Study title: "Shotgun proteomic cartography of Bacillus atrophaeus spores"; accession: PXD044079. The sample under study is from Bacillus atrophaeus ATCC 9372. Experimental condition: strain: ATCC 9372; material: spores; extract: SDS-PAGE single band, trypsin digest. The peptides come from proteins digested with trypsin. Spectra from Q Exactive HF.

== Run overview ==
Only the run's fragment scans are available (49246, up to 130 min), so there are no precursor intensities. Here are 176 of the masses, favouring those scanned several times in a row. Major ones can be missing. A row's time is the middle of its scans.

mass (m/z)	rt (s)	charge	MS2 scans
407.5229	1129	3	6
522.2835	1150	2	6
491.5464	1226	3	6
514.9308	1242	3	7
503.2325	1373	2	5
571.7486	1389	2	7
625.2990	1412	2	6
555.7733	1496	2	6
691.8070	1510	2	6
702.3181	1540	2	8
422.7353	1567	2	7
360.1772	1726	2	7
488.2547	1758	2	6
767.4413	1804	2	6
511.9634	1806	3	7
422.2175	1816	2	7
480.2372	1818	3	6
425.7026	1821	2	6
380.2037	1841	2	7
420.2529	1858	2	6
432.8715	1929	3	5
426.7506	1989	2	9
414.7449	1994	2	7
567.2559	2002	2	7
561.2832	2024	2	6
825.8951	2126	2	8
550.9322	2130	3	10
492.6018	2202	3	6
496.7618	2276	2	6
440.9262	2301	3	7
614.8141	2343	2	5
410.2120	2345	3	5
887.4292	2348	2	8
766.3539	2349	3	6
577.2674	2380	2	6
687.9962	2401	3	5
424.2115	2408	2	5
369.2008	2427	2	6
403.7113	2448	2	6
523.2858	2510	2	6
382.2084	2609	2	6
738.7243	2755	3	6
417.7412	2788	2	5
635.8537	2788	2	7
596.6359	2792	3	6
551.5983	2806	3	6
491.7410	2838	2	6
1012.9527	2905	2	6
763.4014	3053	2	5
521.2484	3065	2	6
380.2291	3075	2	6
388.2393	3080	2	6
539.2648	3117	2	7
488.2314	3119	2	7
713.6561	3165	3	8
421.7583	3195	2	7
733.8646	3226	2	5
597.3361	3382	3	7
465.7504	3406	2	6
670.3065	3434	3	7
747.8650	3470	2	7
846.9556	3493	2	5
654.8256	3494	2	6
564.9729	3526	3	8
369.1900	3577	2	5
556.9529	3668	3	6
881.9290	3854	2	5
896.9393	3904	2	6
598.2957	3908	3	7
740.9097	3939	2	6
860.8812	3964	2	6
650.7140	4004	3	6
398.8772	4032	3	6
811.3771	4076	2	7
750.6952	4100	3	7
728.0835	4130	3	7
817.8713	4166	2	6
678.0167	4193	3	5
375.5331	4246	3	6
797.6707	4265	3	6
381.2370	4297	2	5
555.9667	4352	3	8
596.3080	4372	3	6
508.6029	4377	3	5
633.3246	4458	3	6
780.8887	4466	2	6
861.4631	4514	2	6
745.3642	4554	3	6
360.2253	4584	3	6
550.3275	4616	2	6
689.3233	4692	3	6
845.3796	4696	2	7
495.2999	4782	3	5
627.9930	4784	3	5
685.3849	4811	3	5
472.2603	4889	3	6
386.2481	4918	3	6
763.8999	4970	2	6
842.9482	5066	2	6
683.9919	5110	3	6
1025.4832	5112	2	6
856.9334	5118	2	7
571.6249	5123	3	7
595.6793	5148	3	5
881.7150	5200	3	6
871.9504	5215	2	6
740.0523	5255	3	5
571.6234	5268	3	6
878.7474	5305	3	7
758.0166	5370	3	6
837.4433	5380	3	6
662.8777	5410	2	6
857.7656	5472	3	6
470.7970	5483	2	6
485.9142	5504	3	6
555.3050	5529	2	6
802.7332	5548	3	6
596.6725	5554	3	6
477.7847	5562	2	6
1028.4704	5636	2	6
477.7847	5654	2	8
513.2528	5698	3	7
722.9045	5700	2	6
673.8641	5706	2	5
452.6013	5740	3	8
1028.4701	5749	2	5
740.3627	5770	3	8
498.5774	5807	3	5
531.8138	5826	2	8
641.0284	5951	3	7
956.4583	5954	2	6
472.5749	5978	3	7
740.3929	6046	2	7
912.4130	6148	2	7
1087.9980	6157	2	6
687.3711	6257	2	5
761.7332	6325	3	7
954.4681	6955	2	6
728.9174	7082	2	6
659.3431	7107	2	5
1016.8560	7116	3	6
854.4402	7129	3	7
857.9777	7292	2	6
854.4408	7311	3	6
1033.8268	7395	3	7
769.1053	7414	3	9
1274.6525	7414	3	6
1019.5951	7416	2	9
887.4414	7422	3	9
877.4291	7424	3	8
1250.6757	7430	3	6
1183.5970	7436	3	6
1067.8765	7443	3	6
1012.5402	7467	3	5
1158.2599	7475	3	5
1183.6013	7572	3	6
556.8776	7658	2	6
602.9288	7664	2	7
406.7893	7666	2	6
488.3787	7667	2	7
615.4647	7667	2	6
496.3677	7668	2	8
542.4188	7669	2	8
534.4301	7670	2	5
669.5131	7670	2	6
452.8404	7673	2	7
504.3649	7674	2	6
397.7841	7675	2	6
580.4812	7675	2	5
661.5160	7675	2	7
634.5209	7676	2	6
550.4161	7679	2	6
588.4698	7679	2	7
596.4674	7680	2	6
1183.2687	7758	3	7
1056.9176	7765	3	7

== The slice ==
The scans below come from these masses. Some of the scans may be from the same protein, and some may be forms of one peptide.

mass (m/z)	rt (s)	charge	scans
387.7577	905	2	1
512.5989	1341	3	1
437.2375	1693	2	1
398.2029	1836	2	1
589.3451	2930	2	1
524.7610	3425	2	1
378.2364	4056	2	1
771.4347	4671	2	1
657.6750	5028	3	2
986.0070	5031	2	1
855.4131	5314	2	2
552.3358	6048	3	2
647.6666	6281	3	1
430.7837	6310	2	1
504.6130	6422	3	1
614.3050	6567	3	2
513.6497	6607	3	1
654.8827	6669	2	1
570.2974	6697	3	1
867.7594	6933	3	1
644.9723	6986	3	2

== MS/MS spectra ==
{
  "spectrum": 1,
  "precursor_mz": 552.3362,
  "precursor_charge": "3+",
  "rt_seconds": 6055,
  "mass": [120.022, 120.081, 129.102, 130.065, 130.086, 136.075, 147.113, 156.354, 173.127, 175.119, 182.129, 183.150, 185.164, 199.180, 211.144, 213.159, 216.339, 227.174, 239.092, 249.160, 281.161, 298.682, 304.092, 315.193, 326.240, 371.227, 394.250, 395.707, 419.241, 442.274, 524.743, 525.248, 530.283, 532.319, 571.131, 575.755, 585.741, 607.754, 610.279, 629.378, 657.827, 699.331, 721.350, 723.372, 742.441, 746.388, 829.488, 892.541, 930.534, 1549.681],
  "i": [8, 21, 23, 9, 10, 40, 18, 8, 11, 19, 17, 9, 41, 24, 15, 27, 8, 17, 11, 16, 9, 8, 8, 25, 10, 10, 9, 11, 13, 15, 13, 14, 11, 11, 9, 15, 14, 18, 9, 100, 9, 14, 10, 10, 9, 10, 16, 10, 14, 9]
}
Best candidate: ILKEQITSLPLIMR - 99%
From: Transport permease protein (BATR1942_15745, A0ABM5M1V0)
Fragment ions: {"y5": 629.378, "y5(2+)": 315.193, "a2": 199.180, "y1": 175.119, "b2": 227.174, "y7": 829.488, "y8": 930.534, "y3": 419.241, "y4": 532.319, "int. LKE": 371.227}

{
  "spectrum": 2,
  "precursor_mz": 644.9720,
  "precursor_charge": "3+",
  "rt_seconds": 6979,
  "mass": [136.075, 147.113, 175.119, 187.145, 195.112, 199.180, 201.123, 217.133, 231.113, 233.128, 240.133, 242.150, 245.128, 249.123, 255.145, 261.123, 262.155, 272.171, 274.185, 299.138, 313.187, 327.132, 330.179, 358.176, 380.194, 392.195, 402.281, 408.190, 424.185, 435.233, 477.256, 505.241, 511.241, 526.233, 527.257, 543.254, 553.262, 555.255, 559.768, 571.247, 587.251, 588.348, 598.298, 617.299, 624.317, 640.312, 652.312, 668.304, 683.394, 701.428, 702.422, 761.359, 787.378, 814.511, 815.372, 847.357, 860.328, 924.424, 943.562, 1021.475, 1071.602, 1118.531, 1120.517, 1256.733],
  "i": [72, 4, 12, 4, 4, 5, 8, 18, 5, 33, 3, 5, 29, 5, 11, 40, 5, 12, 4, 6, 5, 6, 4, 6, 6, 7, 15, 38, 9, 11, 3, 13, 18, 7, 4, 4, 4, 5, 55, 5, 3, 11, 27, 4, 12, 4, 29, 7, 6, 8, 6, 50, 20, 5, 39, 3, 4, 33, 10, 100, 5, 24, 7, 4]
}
Best candidate: unassigned

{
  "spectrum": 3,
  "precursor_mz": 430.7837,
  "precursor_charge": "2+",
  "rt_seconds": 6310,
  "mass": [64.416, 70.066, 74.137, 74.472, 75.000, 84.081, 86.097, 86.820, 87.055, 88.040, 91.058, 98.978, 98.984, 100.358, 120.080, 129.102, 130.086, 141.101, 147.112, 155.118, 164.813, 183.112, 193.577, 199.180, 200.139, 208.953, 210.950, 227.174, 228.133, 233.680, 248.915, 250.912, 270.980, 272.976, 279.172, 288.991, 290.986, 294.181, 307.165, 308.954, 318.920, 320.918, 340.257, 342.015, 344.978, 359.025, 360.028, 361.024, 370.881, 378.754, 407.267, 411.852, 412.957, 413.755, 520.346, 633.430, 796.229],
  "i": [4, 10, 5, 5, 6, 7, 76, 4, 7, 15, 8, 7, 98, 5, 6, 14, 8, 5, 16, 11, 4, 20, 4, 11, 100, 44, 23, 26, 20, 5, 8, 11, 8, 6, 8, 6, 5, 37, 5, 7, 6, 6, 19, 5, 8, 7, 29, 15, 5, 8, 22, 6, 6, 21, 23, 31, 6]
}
Best candidate: NIILLFK - 99%
From: Teichoic acid biosynthesis protein F (BATR1942_15750, A0ABN3ZDI9)
Fragment ions: {"a2": 200.139, "imm. L/I": 86.097, "y2": 294.181, "y5": 633.430, "y4": 520.346, "y3": 407.267, "b2": 228.133, "int. IIL": 340.257, "y1": 147.112, "y1-H2O": 129.102, "y1-NH3": 130.086, "imm. K-NH3": 84.081, "a1": 87.055, "imm. F": 120.080}

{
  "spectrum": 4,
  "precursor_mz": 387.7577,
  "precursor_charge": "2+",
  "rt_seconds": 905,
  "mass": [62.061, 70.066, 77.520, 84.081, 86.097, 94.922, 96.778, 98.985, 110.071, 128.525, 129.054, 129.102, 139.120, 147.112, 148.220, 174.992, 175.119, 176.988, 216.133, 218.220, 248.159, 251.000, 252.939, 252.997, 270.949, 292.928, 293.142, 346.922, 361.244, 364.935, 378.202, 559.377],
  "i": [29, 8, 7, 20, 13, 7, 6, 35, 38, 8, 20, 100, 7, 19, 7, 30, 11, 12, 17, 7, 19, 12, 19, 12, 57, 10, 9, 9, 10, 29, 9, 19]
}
Best candidate: SKVVLTK - 90%
From: Teichoic acid biosynthesis protein F (BATR1942_15750, A0ABN3ZDI9)
Fragment ions: {"y1-H2O": 129.102, "imm. K-NH3": 84.081, "y1": 147.112, "y5": 559.377, "y2": 248.159, "b2": 216.133, "imm. L/I": 86.097, "y3": 361.244}

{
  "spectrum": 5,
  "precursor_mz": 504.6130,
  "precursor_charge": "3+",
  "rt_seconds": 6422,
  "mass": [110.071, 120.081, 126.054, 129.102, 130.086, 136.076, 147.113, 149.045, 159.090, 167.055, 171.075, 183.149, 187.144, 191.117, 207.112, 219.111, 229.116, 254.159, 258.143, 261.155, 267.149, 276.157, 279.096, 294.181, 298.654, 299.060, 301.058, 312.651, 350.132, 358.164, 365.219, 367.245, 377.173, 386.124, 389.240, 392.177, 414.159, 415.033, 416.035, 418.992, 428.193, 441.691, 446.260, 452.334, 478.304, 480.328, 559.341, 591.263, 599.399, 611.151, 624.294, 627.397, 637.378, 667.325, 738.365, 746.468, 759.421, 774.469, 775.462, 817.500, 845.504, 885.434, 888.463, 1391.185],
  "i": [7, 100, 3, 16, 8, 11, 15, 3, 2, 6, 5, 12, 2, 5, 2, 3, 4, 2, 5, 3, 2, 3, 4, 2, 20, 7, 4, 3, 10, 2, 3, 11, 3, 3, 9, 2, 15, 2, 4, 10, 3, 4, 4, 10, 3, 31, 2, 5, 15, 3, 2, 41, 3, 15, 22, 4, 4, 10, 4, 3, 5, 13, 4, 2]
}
Best candidate: RPILFFAYDLEK - 99%
From: Teichoic acid biosynthesis protein F (BATR1942_15750, A0ABN3ZDI9)
Fragment ions: {"imm. F": 120.081, "b5": 627.397, "b4": 480.328, "y6": 738.365, "y1-H2O": 129.102, "y5": 667.325, "y1": 147.113, "a5": 599.399, "y7": 885.434, "b3": 367.245, "imm. Y": 136.076, "int. AYD": 350.132, "a4": 452.334, "b6": 774.469, "y3": 389.240, "y1-NH3": 130.086, "int. FA-CO": 191.117, "b7": 845.504, "y2-H2O": 258.143, "int. YD": 279.096, "int. DL": 229.116, "a6": 746.468, "y2": 276.157, "int. FA": 219.111, "b2": 254.159}

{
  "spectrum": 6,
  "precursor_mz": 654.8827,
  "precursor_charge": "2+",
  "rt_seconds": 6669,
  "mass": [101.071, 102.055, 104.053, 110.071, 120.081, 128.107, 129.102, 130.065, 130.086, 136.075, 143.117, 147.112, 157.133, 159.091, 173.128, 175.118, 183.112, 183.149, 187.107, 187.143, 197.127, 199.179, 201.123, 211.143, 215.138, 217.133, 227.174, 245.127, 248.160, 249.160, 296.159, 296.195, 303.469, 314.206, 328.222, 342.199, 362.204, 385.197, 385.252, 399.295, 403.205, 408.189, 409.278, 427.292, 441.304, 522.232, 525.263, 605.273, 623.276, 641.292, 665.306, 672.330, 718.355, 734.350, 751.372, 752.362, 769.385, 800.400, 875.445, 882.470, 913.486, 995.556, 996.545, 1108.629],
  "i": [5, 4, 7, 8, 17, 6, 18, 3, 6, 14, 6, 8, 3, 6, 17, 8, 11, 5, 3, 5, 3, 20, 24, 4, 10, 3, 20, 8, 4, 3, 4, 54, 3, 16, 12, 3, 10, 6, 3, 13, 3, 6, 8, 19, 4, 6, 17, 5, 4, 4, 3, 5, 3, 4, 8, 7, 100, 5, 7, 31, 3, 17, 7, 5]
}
Best candidate: VTIIIPFYNTK - 99%
From: Teichoic acid biosynthesis protein F (BATR1942_15750, A0ABN3ZDI9)
Fragment ions: {"y6": 769.385, "b3-H2O": 296.195, "y7": 882.470, "b2": 201.123, "int. II-CO": 199.179, "int. II": 227.174, "b4": 427.292, "y1-H2O": 129.102, "y4": 525.263, "y8": 995.556, "imm. F": 120.081, "a2": 173.128, "b3": 314.206, "imm. Y": 136.075, "a4": 399.295, "int. TII": 328.222, "b2-H2O": 183.112, "y3": 362.204, "int. TI": 215.138, "y1": 147.112, "b4-H2O": 409.278, "int. PF": 245.127, "y6-H2O": 751.372, "y6-NH3": 752.362, "y6(2+)": 385.197, "int. PFYN": 522.232, "int. PFY": 408.189, "y1-NH3": 130.086, "int. TI-CO": 187.143, "y9": 1108.629, "y5": 672.330, "int. IP-CO": 183.149, "int. PFYNT": 623.276, "int. IP": 211.143, "int. TIII": 441.304, "y2": 248.160, "int. PF-CO": 217.133, "int. TI-H2O": 197.127}

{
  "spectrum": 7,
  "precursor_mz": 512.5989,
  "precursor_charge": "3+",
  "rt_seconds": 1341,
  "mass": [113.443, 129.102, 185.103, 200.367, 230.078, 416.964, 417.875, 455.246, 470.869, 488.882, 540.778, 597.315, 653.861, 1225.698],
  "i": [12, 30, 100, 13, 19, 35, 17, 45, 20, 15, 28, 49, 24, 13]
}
Best candidate: NDILYRDNQKEK - 90%
From: Teichoic acid biosynthesis protein F (BATR1942_15750, A0ABN3ZDI9)
Fragment ions: {"y9(2+)": 597.315, "y1-H2O": 129.102, "y8(2+)": 540.778, "y10(2+)": 653.861, "b2": 230.078}

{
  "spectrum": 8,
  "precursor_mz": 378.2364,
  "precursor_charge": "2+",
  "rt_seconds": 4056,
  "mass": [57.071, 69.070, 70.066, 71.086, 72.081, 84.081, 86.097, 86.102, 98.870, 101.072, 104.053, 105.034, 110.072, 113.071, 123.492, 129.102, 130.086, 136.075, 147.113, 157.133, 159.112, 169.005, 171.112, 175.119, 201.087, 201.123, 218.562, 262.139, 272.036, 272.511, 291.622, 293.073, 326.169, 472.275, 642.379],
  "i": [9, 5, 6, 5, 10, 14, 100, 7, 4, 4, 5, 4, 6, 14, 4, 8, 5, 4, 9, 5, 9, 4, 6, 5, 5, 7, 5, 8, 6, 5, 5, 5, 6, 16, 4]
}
Best candidate: IGLPLDK - 99%
From: Teichoic acid biosynthesis protein F (BATR1942_15750, A0ABN3ZDI9)
Fragment ions: {"imm. L/I": 86.097, "y4": 472.275, "imm. K-NH3": 84.081, "y1": 147.113, "y1-H2O": 129.102, "y2": 262.139, "int. PLD": 326.169, "imm. P": 70.066, "b2": 171.112, "y1-NH3": 130.086, "y6": 642.379}

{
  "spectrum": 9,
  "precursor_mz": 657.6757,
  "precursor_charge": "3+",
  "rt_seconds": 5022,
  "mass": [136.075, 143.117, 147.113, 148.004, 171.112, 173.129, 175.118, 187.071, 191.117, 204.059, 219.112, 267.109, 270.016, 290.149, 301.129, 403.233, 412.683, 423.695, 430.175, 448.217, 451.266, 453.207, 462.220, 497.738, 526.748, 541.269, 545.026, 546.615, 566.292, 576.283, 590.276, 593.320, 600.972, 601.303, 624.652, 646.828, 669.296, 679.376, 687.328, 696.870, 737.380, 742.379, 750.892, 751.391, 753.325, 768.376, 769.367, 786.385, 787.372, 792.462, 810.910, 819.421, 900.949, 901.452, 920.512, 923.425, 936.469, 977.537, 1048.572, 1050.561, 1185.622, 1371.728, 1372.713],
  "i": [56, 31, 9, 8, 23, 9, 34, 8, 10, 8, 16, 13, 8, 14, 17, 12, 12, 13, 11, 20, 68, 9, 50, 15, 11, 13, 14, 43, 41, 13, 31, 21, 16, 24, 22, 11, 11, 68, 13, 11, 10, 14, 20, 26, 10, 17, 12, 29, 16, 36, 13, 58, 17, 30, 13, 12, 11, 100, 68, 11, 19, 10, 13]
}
Best candidate: VAYHESVHAGQLLDYLR - 99%
From: DinB-like domain-containing protein (BATR1942_00360, A0ABN3Z8P8)
Fragment ions: {"y8": 977.537, "y9": 1048.572, "y3": 451.266, "y5": 679.376, "y14(2+)": 819.421, "imm. Y": 136.075, "b8(2+)": 462.220, "y14(3+)": 546.615, "y4": 566.292, "y6": 792.462, "y1": 175.118, "b11(2+)": 590.276, "a2": 143.117, "y15(2+) iso1": 901.452, "b7": 786.385, "y13(2+) iso1": 751.391, "y15(3+) iso1": 601.303, "b2": 171.112, "y16(3+)": 624.652, "y10(2+)": 593.320, "y13(2+)": 750.892, "y10": 1185.622, "int. YH": 301.129, "y15(2+)": 900.949, "b7-H2O": 768.376, "y15(3+)": 600.972, "b9(2+)": 497.738, "y13-NH3(2+)": 742.379, "y14-NH3(2+)": 810.910, "y7": 920.512, "int. HE": 267.109, "b8": 923.425, "b6-H2O": 669.296, "b12(2+)": 646.828, "y16(2+)": 936.469, "y12": 1371.728, "int. HESV": 453.207}

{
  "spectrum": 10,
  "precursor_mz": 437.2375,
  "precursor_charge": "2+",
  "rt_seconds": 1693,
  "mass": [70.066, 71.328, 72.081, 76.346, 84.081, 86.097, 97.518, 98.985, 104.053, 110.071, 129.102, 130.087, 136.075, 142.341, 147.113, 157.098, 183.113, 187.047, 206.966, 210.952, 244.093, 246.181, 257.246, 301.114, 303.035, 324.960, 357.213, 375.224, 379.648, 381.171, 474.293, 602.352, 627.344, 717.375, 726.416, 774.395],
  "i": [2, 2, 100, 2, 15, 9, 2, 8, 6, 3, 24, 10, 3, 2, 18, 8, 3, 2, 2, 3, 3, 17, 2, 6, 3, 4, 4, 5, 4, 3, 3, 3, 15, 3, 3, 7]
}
Best candidate: VGDQVEVK - 99%
From: S1 motif domain-containing protein (BATR1942_18925, A0ABM5M3U1)
Fragment ions: {"imm. V": 72.081, "a2": 129.102, "y1": 147.113, "y2": 246.181, "imm. K-NH3": 84.081, "y1-NH3": 130.087, "b2": 157.098, "y7": 774.395, "int. GDQ": 301.114, "y3": 375.224, "y3-H2O": 357.213, "int. DQ": 244.093, "y4": 474.293, "y6": 717.375, "y5": 602.352}

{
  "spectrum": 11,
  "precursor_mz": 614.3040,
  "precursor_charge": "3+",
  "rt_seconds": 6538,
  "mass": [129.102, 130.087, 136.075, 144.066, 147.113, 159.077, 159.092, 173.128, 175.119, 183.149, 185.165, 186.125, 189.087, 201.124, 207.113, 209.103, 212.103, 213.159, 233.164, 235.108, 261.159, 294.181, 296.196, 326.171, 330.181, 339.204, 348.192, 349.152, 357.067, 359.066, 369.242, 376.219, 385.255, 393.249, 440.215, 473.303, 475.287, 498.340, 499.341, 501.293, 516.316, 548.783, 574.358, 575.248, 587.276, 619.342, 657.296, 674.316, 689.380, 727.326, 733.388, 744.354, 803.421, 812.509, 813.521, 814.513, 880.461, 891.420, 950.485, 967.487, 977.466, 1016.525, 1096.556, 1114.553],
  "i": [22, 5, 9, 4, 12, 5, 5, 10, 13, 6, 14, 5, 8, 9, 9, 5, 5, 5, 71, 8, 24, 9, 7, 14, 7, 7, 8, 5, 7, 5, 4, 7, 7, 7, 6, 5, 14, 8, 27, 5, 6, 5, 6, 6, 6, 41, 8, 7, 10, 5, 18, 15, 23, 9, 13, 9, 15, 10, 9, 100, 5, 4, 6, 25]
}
Best candidate: DTGKVDQFFNDVVSAAK - 90%
From: Teichoic acid biosynthesis protein F (BATR1942_15750, A0ABN3ZDI9)
Fragment ions: {"y8": 803.421, "y1-H2O": 129.102, "b7": 744.354, "y5": 475.287, "y1": 147.113, "y7": 689.380, "b8": 891.420, "y9": 950.485, "y2-NH3": 201.124, "a2": 189.087, "y4": 376.219, "y6": 574.358, "y1-NH3": 130.087, "b7-NH3": 727.326}

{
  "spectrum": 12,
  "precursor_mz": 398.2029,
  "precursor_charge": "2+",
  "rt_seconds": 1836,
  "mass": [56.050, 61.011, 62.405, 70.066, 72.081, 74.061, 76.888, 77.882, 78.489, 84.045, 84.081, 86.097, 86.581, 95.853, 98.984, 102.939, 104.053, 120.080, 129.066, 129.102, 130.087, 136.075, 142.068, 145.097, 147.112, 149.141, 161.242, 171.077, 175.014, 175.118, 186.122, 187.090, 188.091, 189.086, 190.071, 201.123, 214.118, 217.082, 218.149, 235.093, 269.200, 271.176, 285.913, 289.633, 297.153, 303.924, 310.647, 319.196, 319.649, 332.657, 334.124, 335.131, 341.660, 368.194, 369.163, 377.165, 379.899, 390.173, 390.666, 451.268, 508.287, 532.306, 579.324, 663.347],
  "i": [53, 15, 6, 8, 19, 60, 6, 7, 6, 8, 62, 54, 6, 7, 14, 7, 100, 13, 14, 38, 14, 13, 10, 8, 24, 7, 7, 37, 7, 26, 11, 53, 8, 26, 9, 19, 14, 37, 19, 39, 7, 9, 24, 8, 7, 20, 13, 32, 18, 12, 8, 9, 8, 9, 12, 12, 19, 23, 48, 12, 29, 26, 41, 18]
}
Best candidate: TDAGYIR - 98%
From: DinB-like domain-containing protein (BATR1942_00360, A0ABN3Z8P8)
Fragment ions: {"a1": 74.061, "imm. L/I": 86.097, "y5": 579.324, "b2": 217.082, "y4": 508.287, "a2": 189.086, "y1": 175.118, "imm. Y": 136.075, "y3": 451.268, "y2-NH3": 271.176}

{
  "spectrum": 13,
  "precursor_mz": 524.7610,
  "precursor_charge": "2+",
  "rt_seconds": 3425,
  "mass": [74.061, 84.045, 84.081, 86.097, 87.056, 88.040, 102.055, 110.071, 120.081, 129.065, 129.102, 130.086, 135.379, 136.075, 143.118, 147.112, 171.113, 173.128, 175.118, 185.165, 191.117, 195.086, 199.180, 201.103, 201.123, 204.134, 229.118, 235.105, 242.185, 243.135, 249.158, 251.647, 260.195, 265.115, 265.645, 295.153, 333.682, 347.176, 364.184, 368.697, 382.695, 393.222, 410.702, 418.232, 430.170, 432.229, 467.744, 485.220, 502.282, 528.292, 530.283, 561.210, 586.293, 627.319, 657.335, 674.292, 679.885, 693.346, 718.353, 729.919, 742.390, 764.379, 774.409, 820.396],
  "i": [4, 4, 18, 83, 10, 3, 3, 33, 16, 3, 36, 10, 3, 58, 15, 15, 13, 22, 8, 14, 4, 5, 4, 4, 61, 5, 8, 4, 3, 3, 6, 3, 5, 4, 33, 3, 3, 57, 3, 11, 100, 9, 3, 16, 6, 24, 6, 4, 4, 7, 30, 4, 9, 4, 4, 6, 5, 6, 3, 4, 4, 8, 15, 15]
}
Best candidate: DIYEHMIK - 99%
From: Teichoic acid biosynthesis protein F (BATR1942_15750, A0ABN3ZDI9)
Fragment ions: {"imm. L/I": 86.097, "a2": 201.123, "imm. Y": 136.075, "y1-H2O": 129.102, "imm. H": 110.071, "imm. K-NH3": 84.081, "y6": 820.396, "y1": 147.112, "y1-NH3": 130.086, "b2": 229.118, "y4": 528.292, "int. YEH": 430.170, "y2": 260.195, "int. YEHM": 561.210, "imm. E-H2O": 84.045, "y5": 657.335, "a1": 88.040, "imm. E": 102.055, "y2-H2O": 242.185, "y6(2+)": 410.702, "a3": 364.184}

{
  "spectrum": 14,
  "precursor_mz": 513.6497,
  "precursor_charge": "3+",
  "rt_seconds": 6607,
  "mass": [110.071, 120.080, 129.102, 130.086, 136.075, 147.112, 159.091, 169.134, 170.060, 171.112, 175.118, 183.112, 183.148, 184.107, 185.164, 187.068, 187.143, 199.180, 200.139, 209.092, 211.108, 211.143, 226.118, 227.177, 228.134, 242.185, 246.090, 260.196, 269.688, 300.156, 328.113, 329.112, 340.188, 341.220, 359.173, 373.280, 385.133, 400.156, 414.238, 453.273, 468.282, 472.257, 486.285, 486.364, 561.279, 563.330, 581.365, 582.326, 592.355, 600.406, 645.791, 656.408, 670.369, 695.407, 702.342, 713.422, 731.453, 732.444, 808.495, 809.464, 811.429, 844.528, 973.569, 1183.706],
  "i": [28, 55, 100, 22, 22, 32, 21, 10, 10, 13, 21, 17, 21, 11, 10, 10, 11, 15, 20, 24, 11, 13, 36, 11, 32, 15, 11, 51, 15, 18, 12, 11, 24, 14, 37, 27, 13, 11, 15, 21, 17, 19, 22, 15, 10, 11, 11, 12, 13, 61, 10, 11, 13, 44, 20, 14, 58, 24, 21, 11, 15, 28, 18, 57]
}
Best candidate: LNKPLELMNIILK - 99%
From: Teichoic acid biosynthesis protein F (BATR1942_15750, A0ABN3ZDI9)
Fragment ions: {"y1-H2O": 129.102, "y5": 600.406, "y6": 731.453, "y10": 1183.706, "y2": 260.196, "b6": 695.407, "int. LMN": 359.173, "y1": 147.112, "b2": 228.134, "y7": 844.528, "y3": 373.280, "int. PLE": 340.188, "y1-NH3": 130.086, "b7": 808.495, "int. PL-CO": 183.148, "a2": 200.139, "int. LMNI": 472.257, "y8": 973.569, "int. KPLE": 468.282, "y4": 486.364, "int. II-CO": 199.180, "y2-H2O": 242.185, "y12(2+)": 713.422, "int. PL": 211.143, "y10(2+)": 592.355, "int. MN": 246.090, "b2-NH3": 211.108, "int. II": 227.177, "y11(2+)": 656.408, "y3(2+)": 187.143}

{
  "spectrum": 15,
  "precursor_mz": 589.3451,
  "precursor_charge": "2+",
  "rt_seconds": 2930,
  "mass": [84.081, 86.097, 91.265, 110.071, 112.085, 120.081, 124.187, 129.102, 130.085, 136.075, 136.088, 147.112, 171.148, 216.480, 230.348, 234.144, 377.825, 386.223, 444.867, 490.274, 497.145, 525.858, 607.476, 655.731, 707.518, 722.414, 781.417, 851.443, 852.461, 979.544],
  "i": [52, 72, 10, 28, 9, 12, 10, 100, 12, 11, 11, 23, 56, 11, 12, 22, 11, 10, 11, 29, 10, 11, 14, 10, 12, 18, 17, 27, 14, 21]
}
Best candidate: VVKEVFLESK - 99%
From: Teichoic acid biosynthesis protein F (BATR1942_15750, A0ABN3ZDI9)
Fragment ions: {"y1-H2O": 129.102, "imm. L/I": 86.097, "a2": 171.148, "imm. K-NH3": 84.081, "y8(2+)": 490.274, "y7": 851.443, "y1": 147.112, "y2": 234.144, "y8": 979.544, "y6": 722.414, "y1-NH3": 130.085, "imm. F": 120.081}

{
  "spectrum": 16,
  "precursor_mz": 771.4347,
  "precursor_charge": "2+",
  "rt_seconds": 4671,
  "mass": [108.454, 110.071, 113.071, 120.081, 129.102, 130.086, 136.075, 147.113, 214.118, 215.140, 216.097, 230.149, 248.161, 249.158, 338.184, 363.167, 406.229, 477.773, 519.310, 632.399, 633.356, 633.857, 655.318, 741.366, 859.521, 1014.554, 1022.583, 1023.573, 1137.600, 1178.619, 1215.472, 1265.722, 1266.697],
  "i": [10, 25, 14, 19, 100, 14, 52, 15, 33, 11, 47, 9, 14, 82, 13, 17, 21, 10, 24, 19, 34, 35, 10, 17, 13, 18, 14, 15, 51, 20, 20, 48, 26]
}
Best candidate: YIKDYNLILGTTK - 99%
From: Teichoic acid biosynthesis protein F (BATR1942_15750, A0ABN3ZDI9)
Fragment ions: {"y1-H2O": 129.102, "a2": 249.158, "imm. Y": 136.075, "y10": 1137.600, "y11": 1265.722, "y11(2+) iso1": 633.857, "y11(2+)": 633.356, "y5": 519.310, "y4": 406.229, "y6": 632.399, "y1": 147.113, "y9": 1022.583, "y2": 248.161, "y1-NH3": 130.086, "y8": 859.521, "y2-H2O": 230.149}

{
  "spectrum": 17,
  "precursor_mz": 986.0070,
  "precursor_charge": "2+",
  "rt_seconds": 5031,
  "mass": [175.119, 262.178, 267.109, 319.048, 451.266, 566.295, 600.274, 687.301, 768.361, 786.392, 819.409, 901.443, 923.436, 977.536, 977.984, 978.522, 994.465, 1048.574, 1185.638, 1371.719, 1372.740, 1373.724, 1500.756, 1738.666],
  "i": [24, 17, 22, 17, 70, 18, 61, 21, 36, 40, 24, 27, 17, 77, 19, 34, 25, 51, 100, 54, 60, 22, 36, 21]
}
Same neutral mass as scan 9, in a different charge state and at about the same time. Recurring here: that scan's y1, y3, y4, y8, y9, y10, y12 and y14(2+).
Best candidate: VAYHESVHAGQLLDYLR - 99%
From: DinB-like domain-containing protein (BATR1942_00360, A0ABN3Z8P8)
Fragment ions: {"y10": 1185.638, "y8": 977.536, "y3": 451.266, "b5": 600.274, "y12": 1371.719, "y9": 1048.574, "b7": 786.392, "b7-H2O": 768.361, "y13": 1500.756, "b9": 994.465, "y14(2+)": 819.409, "y1": 175.119, "int. HE": 267.109, "b6": 687.301, "y4": 566.295, "b8": 923.436}

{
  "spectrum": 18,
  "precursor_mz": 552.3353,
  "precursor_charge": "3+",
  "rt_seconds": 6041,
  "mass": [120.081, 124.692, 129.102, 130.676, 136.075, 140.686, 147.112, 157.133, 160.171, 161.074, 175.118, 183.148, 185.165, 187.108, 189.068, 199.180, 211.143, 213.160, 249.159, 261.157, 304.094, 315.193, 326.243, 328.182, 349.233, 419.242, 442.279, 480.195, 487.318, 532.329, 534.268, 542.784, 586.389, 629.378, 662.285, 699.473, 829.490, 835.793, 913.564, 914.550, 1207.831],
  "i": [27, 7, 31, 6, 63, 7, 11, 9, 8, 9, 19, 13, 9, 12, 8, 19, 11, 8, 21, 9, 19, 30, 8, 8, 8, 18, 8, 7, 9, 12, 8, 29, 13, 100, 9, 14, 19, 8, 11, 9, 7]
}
Same precursor as scan 1 and at about the same time. Shared peaks include that scan's y1, y3, y4, y5, y5(2+) and y7.
Best candidate: ILKEQITSLPLIMR - 90%
From: Transport permease protein (BATR1942_15745, A0ABM5M1V0)
Fragment ions: {"y5": 629.378, "y5(2+)": 315.193, "y7": 829.490, "y1": 175.118, "a2": 199.180, "y3": 419.242, "y4": 532.329}

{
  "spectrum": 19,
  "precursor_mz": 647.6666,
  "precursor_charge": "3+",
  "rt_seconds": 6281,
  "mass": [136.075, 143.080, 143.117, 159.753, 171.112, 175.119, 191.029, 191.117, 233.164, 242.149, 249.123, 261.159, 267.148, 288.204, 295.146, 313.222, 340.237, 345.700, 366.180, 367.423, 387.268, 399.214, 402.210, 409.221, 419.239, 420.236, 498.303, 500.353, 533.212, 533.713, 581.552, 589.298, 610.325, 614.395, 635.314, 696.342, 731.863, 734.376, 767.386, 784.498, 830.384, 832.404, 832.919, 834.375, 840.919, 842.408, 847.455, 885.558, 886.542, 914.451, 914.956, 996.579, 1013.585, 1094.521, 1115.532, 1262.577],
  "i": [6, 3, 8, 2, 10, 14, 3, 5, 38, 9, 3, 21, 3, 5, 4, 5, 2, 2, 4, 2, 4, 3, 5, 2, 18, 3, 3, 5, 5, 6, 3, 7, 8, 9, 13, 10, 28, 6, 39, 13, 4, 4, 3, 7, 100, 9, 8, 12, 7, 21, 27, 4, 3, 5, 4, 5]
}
Best candidate: IFFAAGDRTDLVSEPFR - 99%
From: Bromoperoxidase (BATR1942_12570, A0ABM5M079)
Fragment ions: {"y15(2+)": 840.919, "y14(2+)": 767.386, "a2": 233.164, "y13(2+)": 731.863, "y16(2+) iso1": 914.956, "b2": 261.159, "y16(2+)": 914.451, "y3": 419.239, "y1": 175.119, "y5": 635.314, "y12(2+)": 696.342, "y7": 847.455, "y10(2+)": 610.325, "y6": 734.376, "y3-NH3": 402.210, "b10": 1094.521, "int. FF": 295.146, "int. FFA": 366.180, "y15-NH3(2+)": 832.404, "int. FF-CO": 267.148, "int. AA": 143.080}

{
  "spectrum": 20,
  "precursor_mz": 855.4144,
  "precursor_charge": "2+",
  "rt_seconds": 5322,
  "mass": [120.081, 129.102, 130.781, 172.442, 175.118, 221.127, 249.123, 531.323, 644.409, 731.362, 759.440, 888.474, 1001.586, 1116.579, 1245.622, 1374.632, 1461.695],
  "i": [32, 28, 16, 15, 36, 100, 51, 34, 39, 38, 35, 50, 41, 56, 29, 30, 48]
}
Best candidate: TFSEEDLEDIKIDR - 99%
From: DinB-like domain-containing protein (BATR1942_00360, A0ABN3Z8P8)
Fragment ions: {"a2": 221.127, "y9": 1116.579, "b2": 249.123, "y7": 888.474, "y12": 1461.695, "y5": 644.409, "y12(2+)": 731.362, "y1": 175.118, "y6": 759.440, "y4": 531.323, "imm. F": 120.081, "y10": 1245.622}

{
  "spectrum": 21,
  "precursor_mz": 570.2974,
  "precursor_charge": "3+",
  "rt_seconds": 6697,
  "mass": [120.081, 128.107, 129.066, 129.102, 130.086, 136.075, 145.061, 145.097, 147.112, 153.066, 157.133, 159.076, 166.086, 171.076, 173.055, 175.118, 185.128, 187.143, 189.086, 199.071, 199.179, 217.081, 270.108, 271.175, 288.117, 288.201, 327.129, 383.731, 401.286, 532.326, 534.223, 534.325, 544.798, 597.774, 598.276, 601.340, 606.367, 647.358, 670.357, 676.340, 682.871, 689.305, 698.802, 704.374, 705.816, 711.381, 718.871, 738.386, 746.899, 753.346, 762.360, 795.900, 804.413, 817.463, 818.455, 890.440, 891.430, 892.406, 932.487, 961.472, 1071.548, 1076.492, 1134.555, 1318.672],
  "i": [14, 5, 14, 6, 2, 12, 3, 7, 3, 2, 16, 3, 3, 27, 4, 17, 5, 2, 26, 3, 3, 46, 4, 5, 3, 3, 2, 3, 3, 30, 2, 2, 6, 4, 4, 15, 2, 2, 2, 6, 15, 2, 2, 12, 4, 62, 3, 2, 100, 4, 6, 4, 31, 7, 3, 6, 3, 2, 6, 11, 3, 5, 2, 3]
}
Best candidate: TDAGYIRDLGDMLLR - 99%
From: DinB-like domain-containing protein (BATR1942_00360, A0ABN3Z8P8)
Fragment ions: {"y13(2+)": 746.899, "y12(2+)": 711.381, "b2": 217.081, "y14(2+)": 804.413, "y4": 532.326, "a2": 189.086, "y1": 175.118, "y10(2+)": 601.340, "y11(2+)": 682.871, "int. AG": 129.066, "imm. Y": 136.075, "y6": 704.374, "y7": 817.463, "y9(2+)": 544.798, "y8": 932.487, "y2-NH3": 271.175, "y14-NH3(2+)": 795.900, "b3-H2O": 270.108, "int. GD": 173.055, "y9-NH3": 1071.548, "b3": 288.117, "y3": 401.286, "y2": 288.201, "b2-H2O": 199.071, "int. GD-CO": 145.061, "b4-H2O": 327.129, "y5": 647.358, "y13-NH3(2+)": 738.386, "b8": 892.406}

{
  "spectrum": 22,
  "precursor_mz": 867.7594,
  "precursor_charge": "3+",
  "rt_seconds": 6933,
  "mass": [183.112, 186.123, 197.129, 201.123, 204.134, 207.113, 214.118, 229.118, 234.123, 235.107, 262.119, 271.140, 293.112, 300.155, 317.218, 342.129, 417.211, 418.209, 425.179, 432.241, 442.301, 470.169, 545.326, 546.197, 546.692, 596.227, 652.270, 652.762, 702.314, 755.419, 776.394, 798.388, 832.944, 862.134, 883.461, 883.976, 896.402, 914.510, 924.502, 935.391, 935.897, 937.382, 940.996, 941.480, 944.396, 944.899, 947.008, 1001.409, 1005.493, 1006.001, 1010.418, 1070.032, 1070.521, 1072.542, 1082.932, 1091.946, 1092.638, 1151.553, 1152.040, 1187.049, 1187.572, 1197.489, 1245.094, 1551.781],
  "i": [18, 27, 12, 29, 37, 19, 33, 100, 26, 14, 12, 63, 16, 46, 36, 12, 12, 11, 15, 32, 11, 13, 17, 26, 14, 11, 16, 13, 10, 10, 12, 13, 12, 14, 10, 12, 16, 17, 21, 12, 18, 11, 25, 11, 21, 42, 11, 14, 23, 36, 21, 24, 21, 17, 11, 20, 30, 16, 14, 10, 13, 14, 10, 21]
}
Best candidate: IDAYEEDTIEQELQHEIIDIGK - 99%
From: Teichoic acid biosynthesis protein F (BATR1942_15750, A0ABN3ZDI9)
Fragment ions: {"b2": 229.118, "b3": 300.155, "y2": 204.134, "y17(2+) iso1": 1006.001, "y3": 317.218, "y4": 432.241, "a2": 201.123, "y2-H2O": 186.123, "y16(2+)": 940.996, "y18(2+)": 1070.032, "y17(2+)": 1005.493, "y8": 924.502, "y13": 1551.781, "y5": 545.326, "y19(2+)": 1151.553, "y14(2+)": 832.944, "y13(2+)": 776.394, "b8": 937.382, "y15(2+)": 883.461}

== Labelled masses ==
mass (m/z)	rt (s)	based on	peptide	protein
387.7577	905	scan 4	SKVVLTK	Teichoic acid biosynthesis protein F (A0ABN3ZDI9)
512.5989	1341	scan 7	NDILYRDNQKEK	Teichoic acid biosynthesis protein F (A0ABN3ZDI9)
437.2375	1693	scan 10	VGDQVEVK	S1 motif domain-containing protein (A0ABM5M3U1)
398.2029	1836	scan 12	TDAGYIR	DinB-like domain-containing protein (A0ABN3Z8P8)
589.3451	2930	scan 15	VVKEVFLESK	Teichoic acid biosynthesis protein F (A0ABN3ZDI9)
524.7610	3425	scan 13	DIYEHMIK	Teichoic acid biosynthesis protein F (A0ABN3ZDI9)
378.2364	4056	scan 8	IGLPLDK	Teichoic acid biosynthesis protein F (A0ABN3ZDI9)
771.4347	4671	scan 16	YIKDYNLILGTTK	Teichoic acid biosynthesis protein F (A0ABN3ZDI9)
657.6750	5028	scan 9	VAYHESVHAGQLLDYLR	DinB-like domain-containing protein (A0ABN3Z8P8)
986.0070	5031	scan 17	VAYHESVHAGQLLDYLR	DinB-like domain-containing protein (A0ABN3Z8P8)
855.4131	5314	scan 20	TFSEEDLEDIKIDR	DinB-like domain-containing protein (A0ABN3Z8P8)
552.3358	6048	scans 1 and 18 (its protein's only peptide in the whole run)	ILKEQITSLPLIMR	Transport permease protein (A0ABM5M1V0) (rests on one peptide)
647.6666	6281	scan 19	IFFAAGDRTDLVSEPFR	Bromoperoxidase (A0ABM5M079)
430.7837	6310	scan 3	NIILLFK	Teichoic acid biosynthesis protein F (A0ABN3ZDI9)
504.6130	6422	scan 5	RPILFFAYDLEK	Teichoic acid biosynthesis protein F (A0ABN3ZDI9)
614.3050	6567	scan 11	DTGKVDQFFNDVVSAAK	Teichoic acid biosynthesis protein F (A0ABN3ZDI9)
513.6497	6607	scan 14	LNKPLELMNIILK	Teichoic acid biosynthesis protein F (A0ABN3ZDI9)
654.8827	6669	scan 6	VTIIIPFYNTK	Teichoic acid biosynthesis protein F (A0ABN3ZDI9)
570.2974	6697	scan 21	TDAGYIRDLGDMLLR	DinB-like domain-containing protein (A0ABN3Z8P8)
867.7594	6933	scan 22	IDAYEEDTIEQELQHEIIDIGK	Teichoic acid biosynthesis protein F (A0ABN3ZDI9)
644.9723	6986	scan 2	unknown	-

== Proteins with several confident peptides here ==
- Scans 3, 4, 5, 6, 7, 8, 11, 13, 14, 15, 16 and 22: 12 peptides of Teichoic acid biosynthesis protein F (BATR1942_15750, A0ABN3ZDI9). These scans cover residues 2-34, 126-138, 140-152, 155-161, 278-301, 388-395, 524-535, 543-549, 646-657 and 721-730 of its 730 residues.
- Scans 9, 12, 17, 20 and 21: 4 peptides of DinB-like domain-containing protein (BATR1942_00360, A0ABN3Z8P8). These scans cover residues 100-145 of its 156 residues.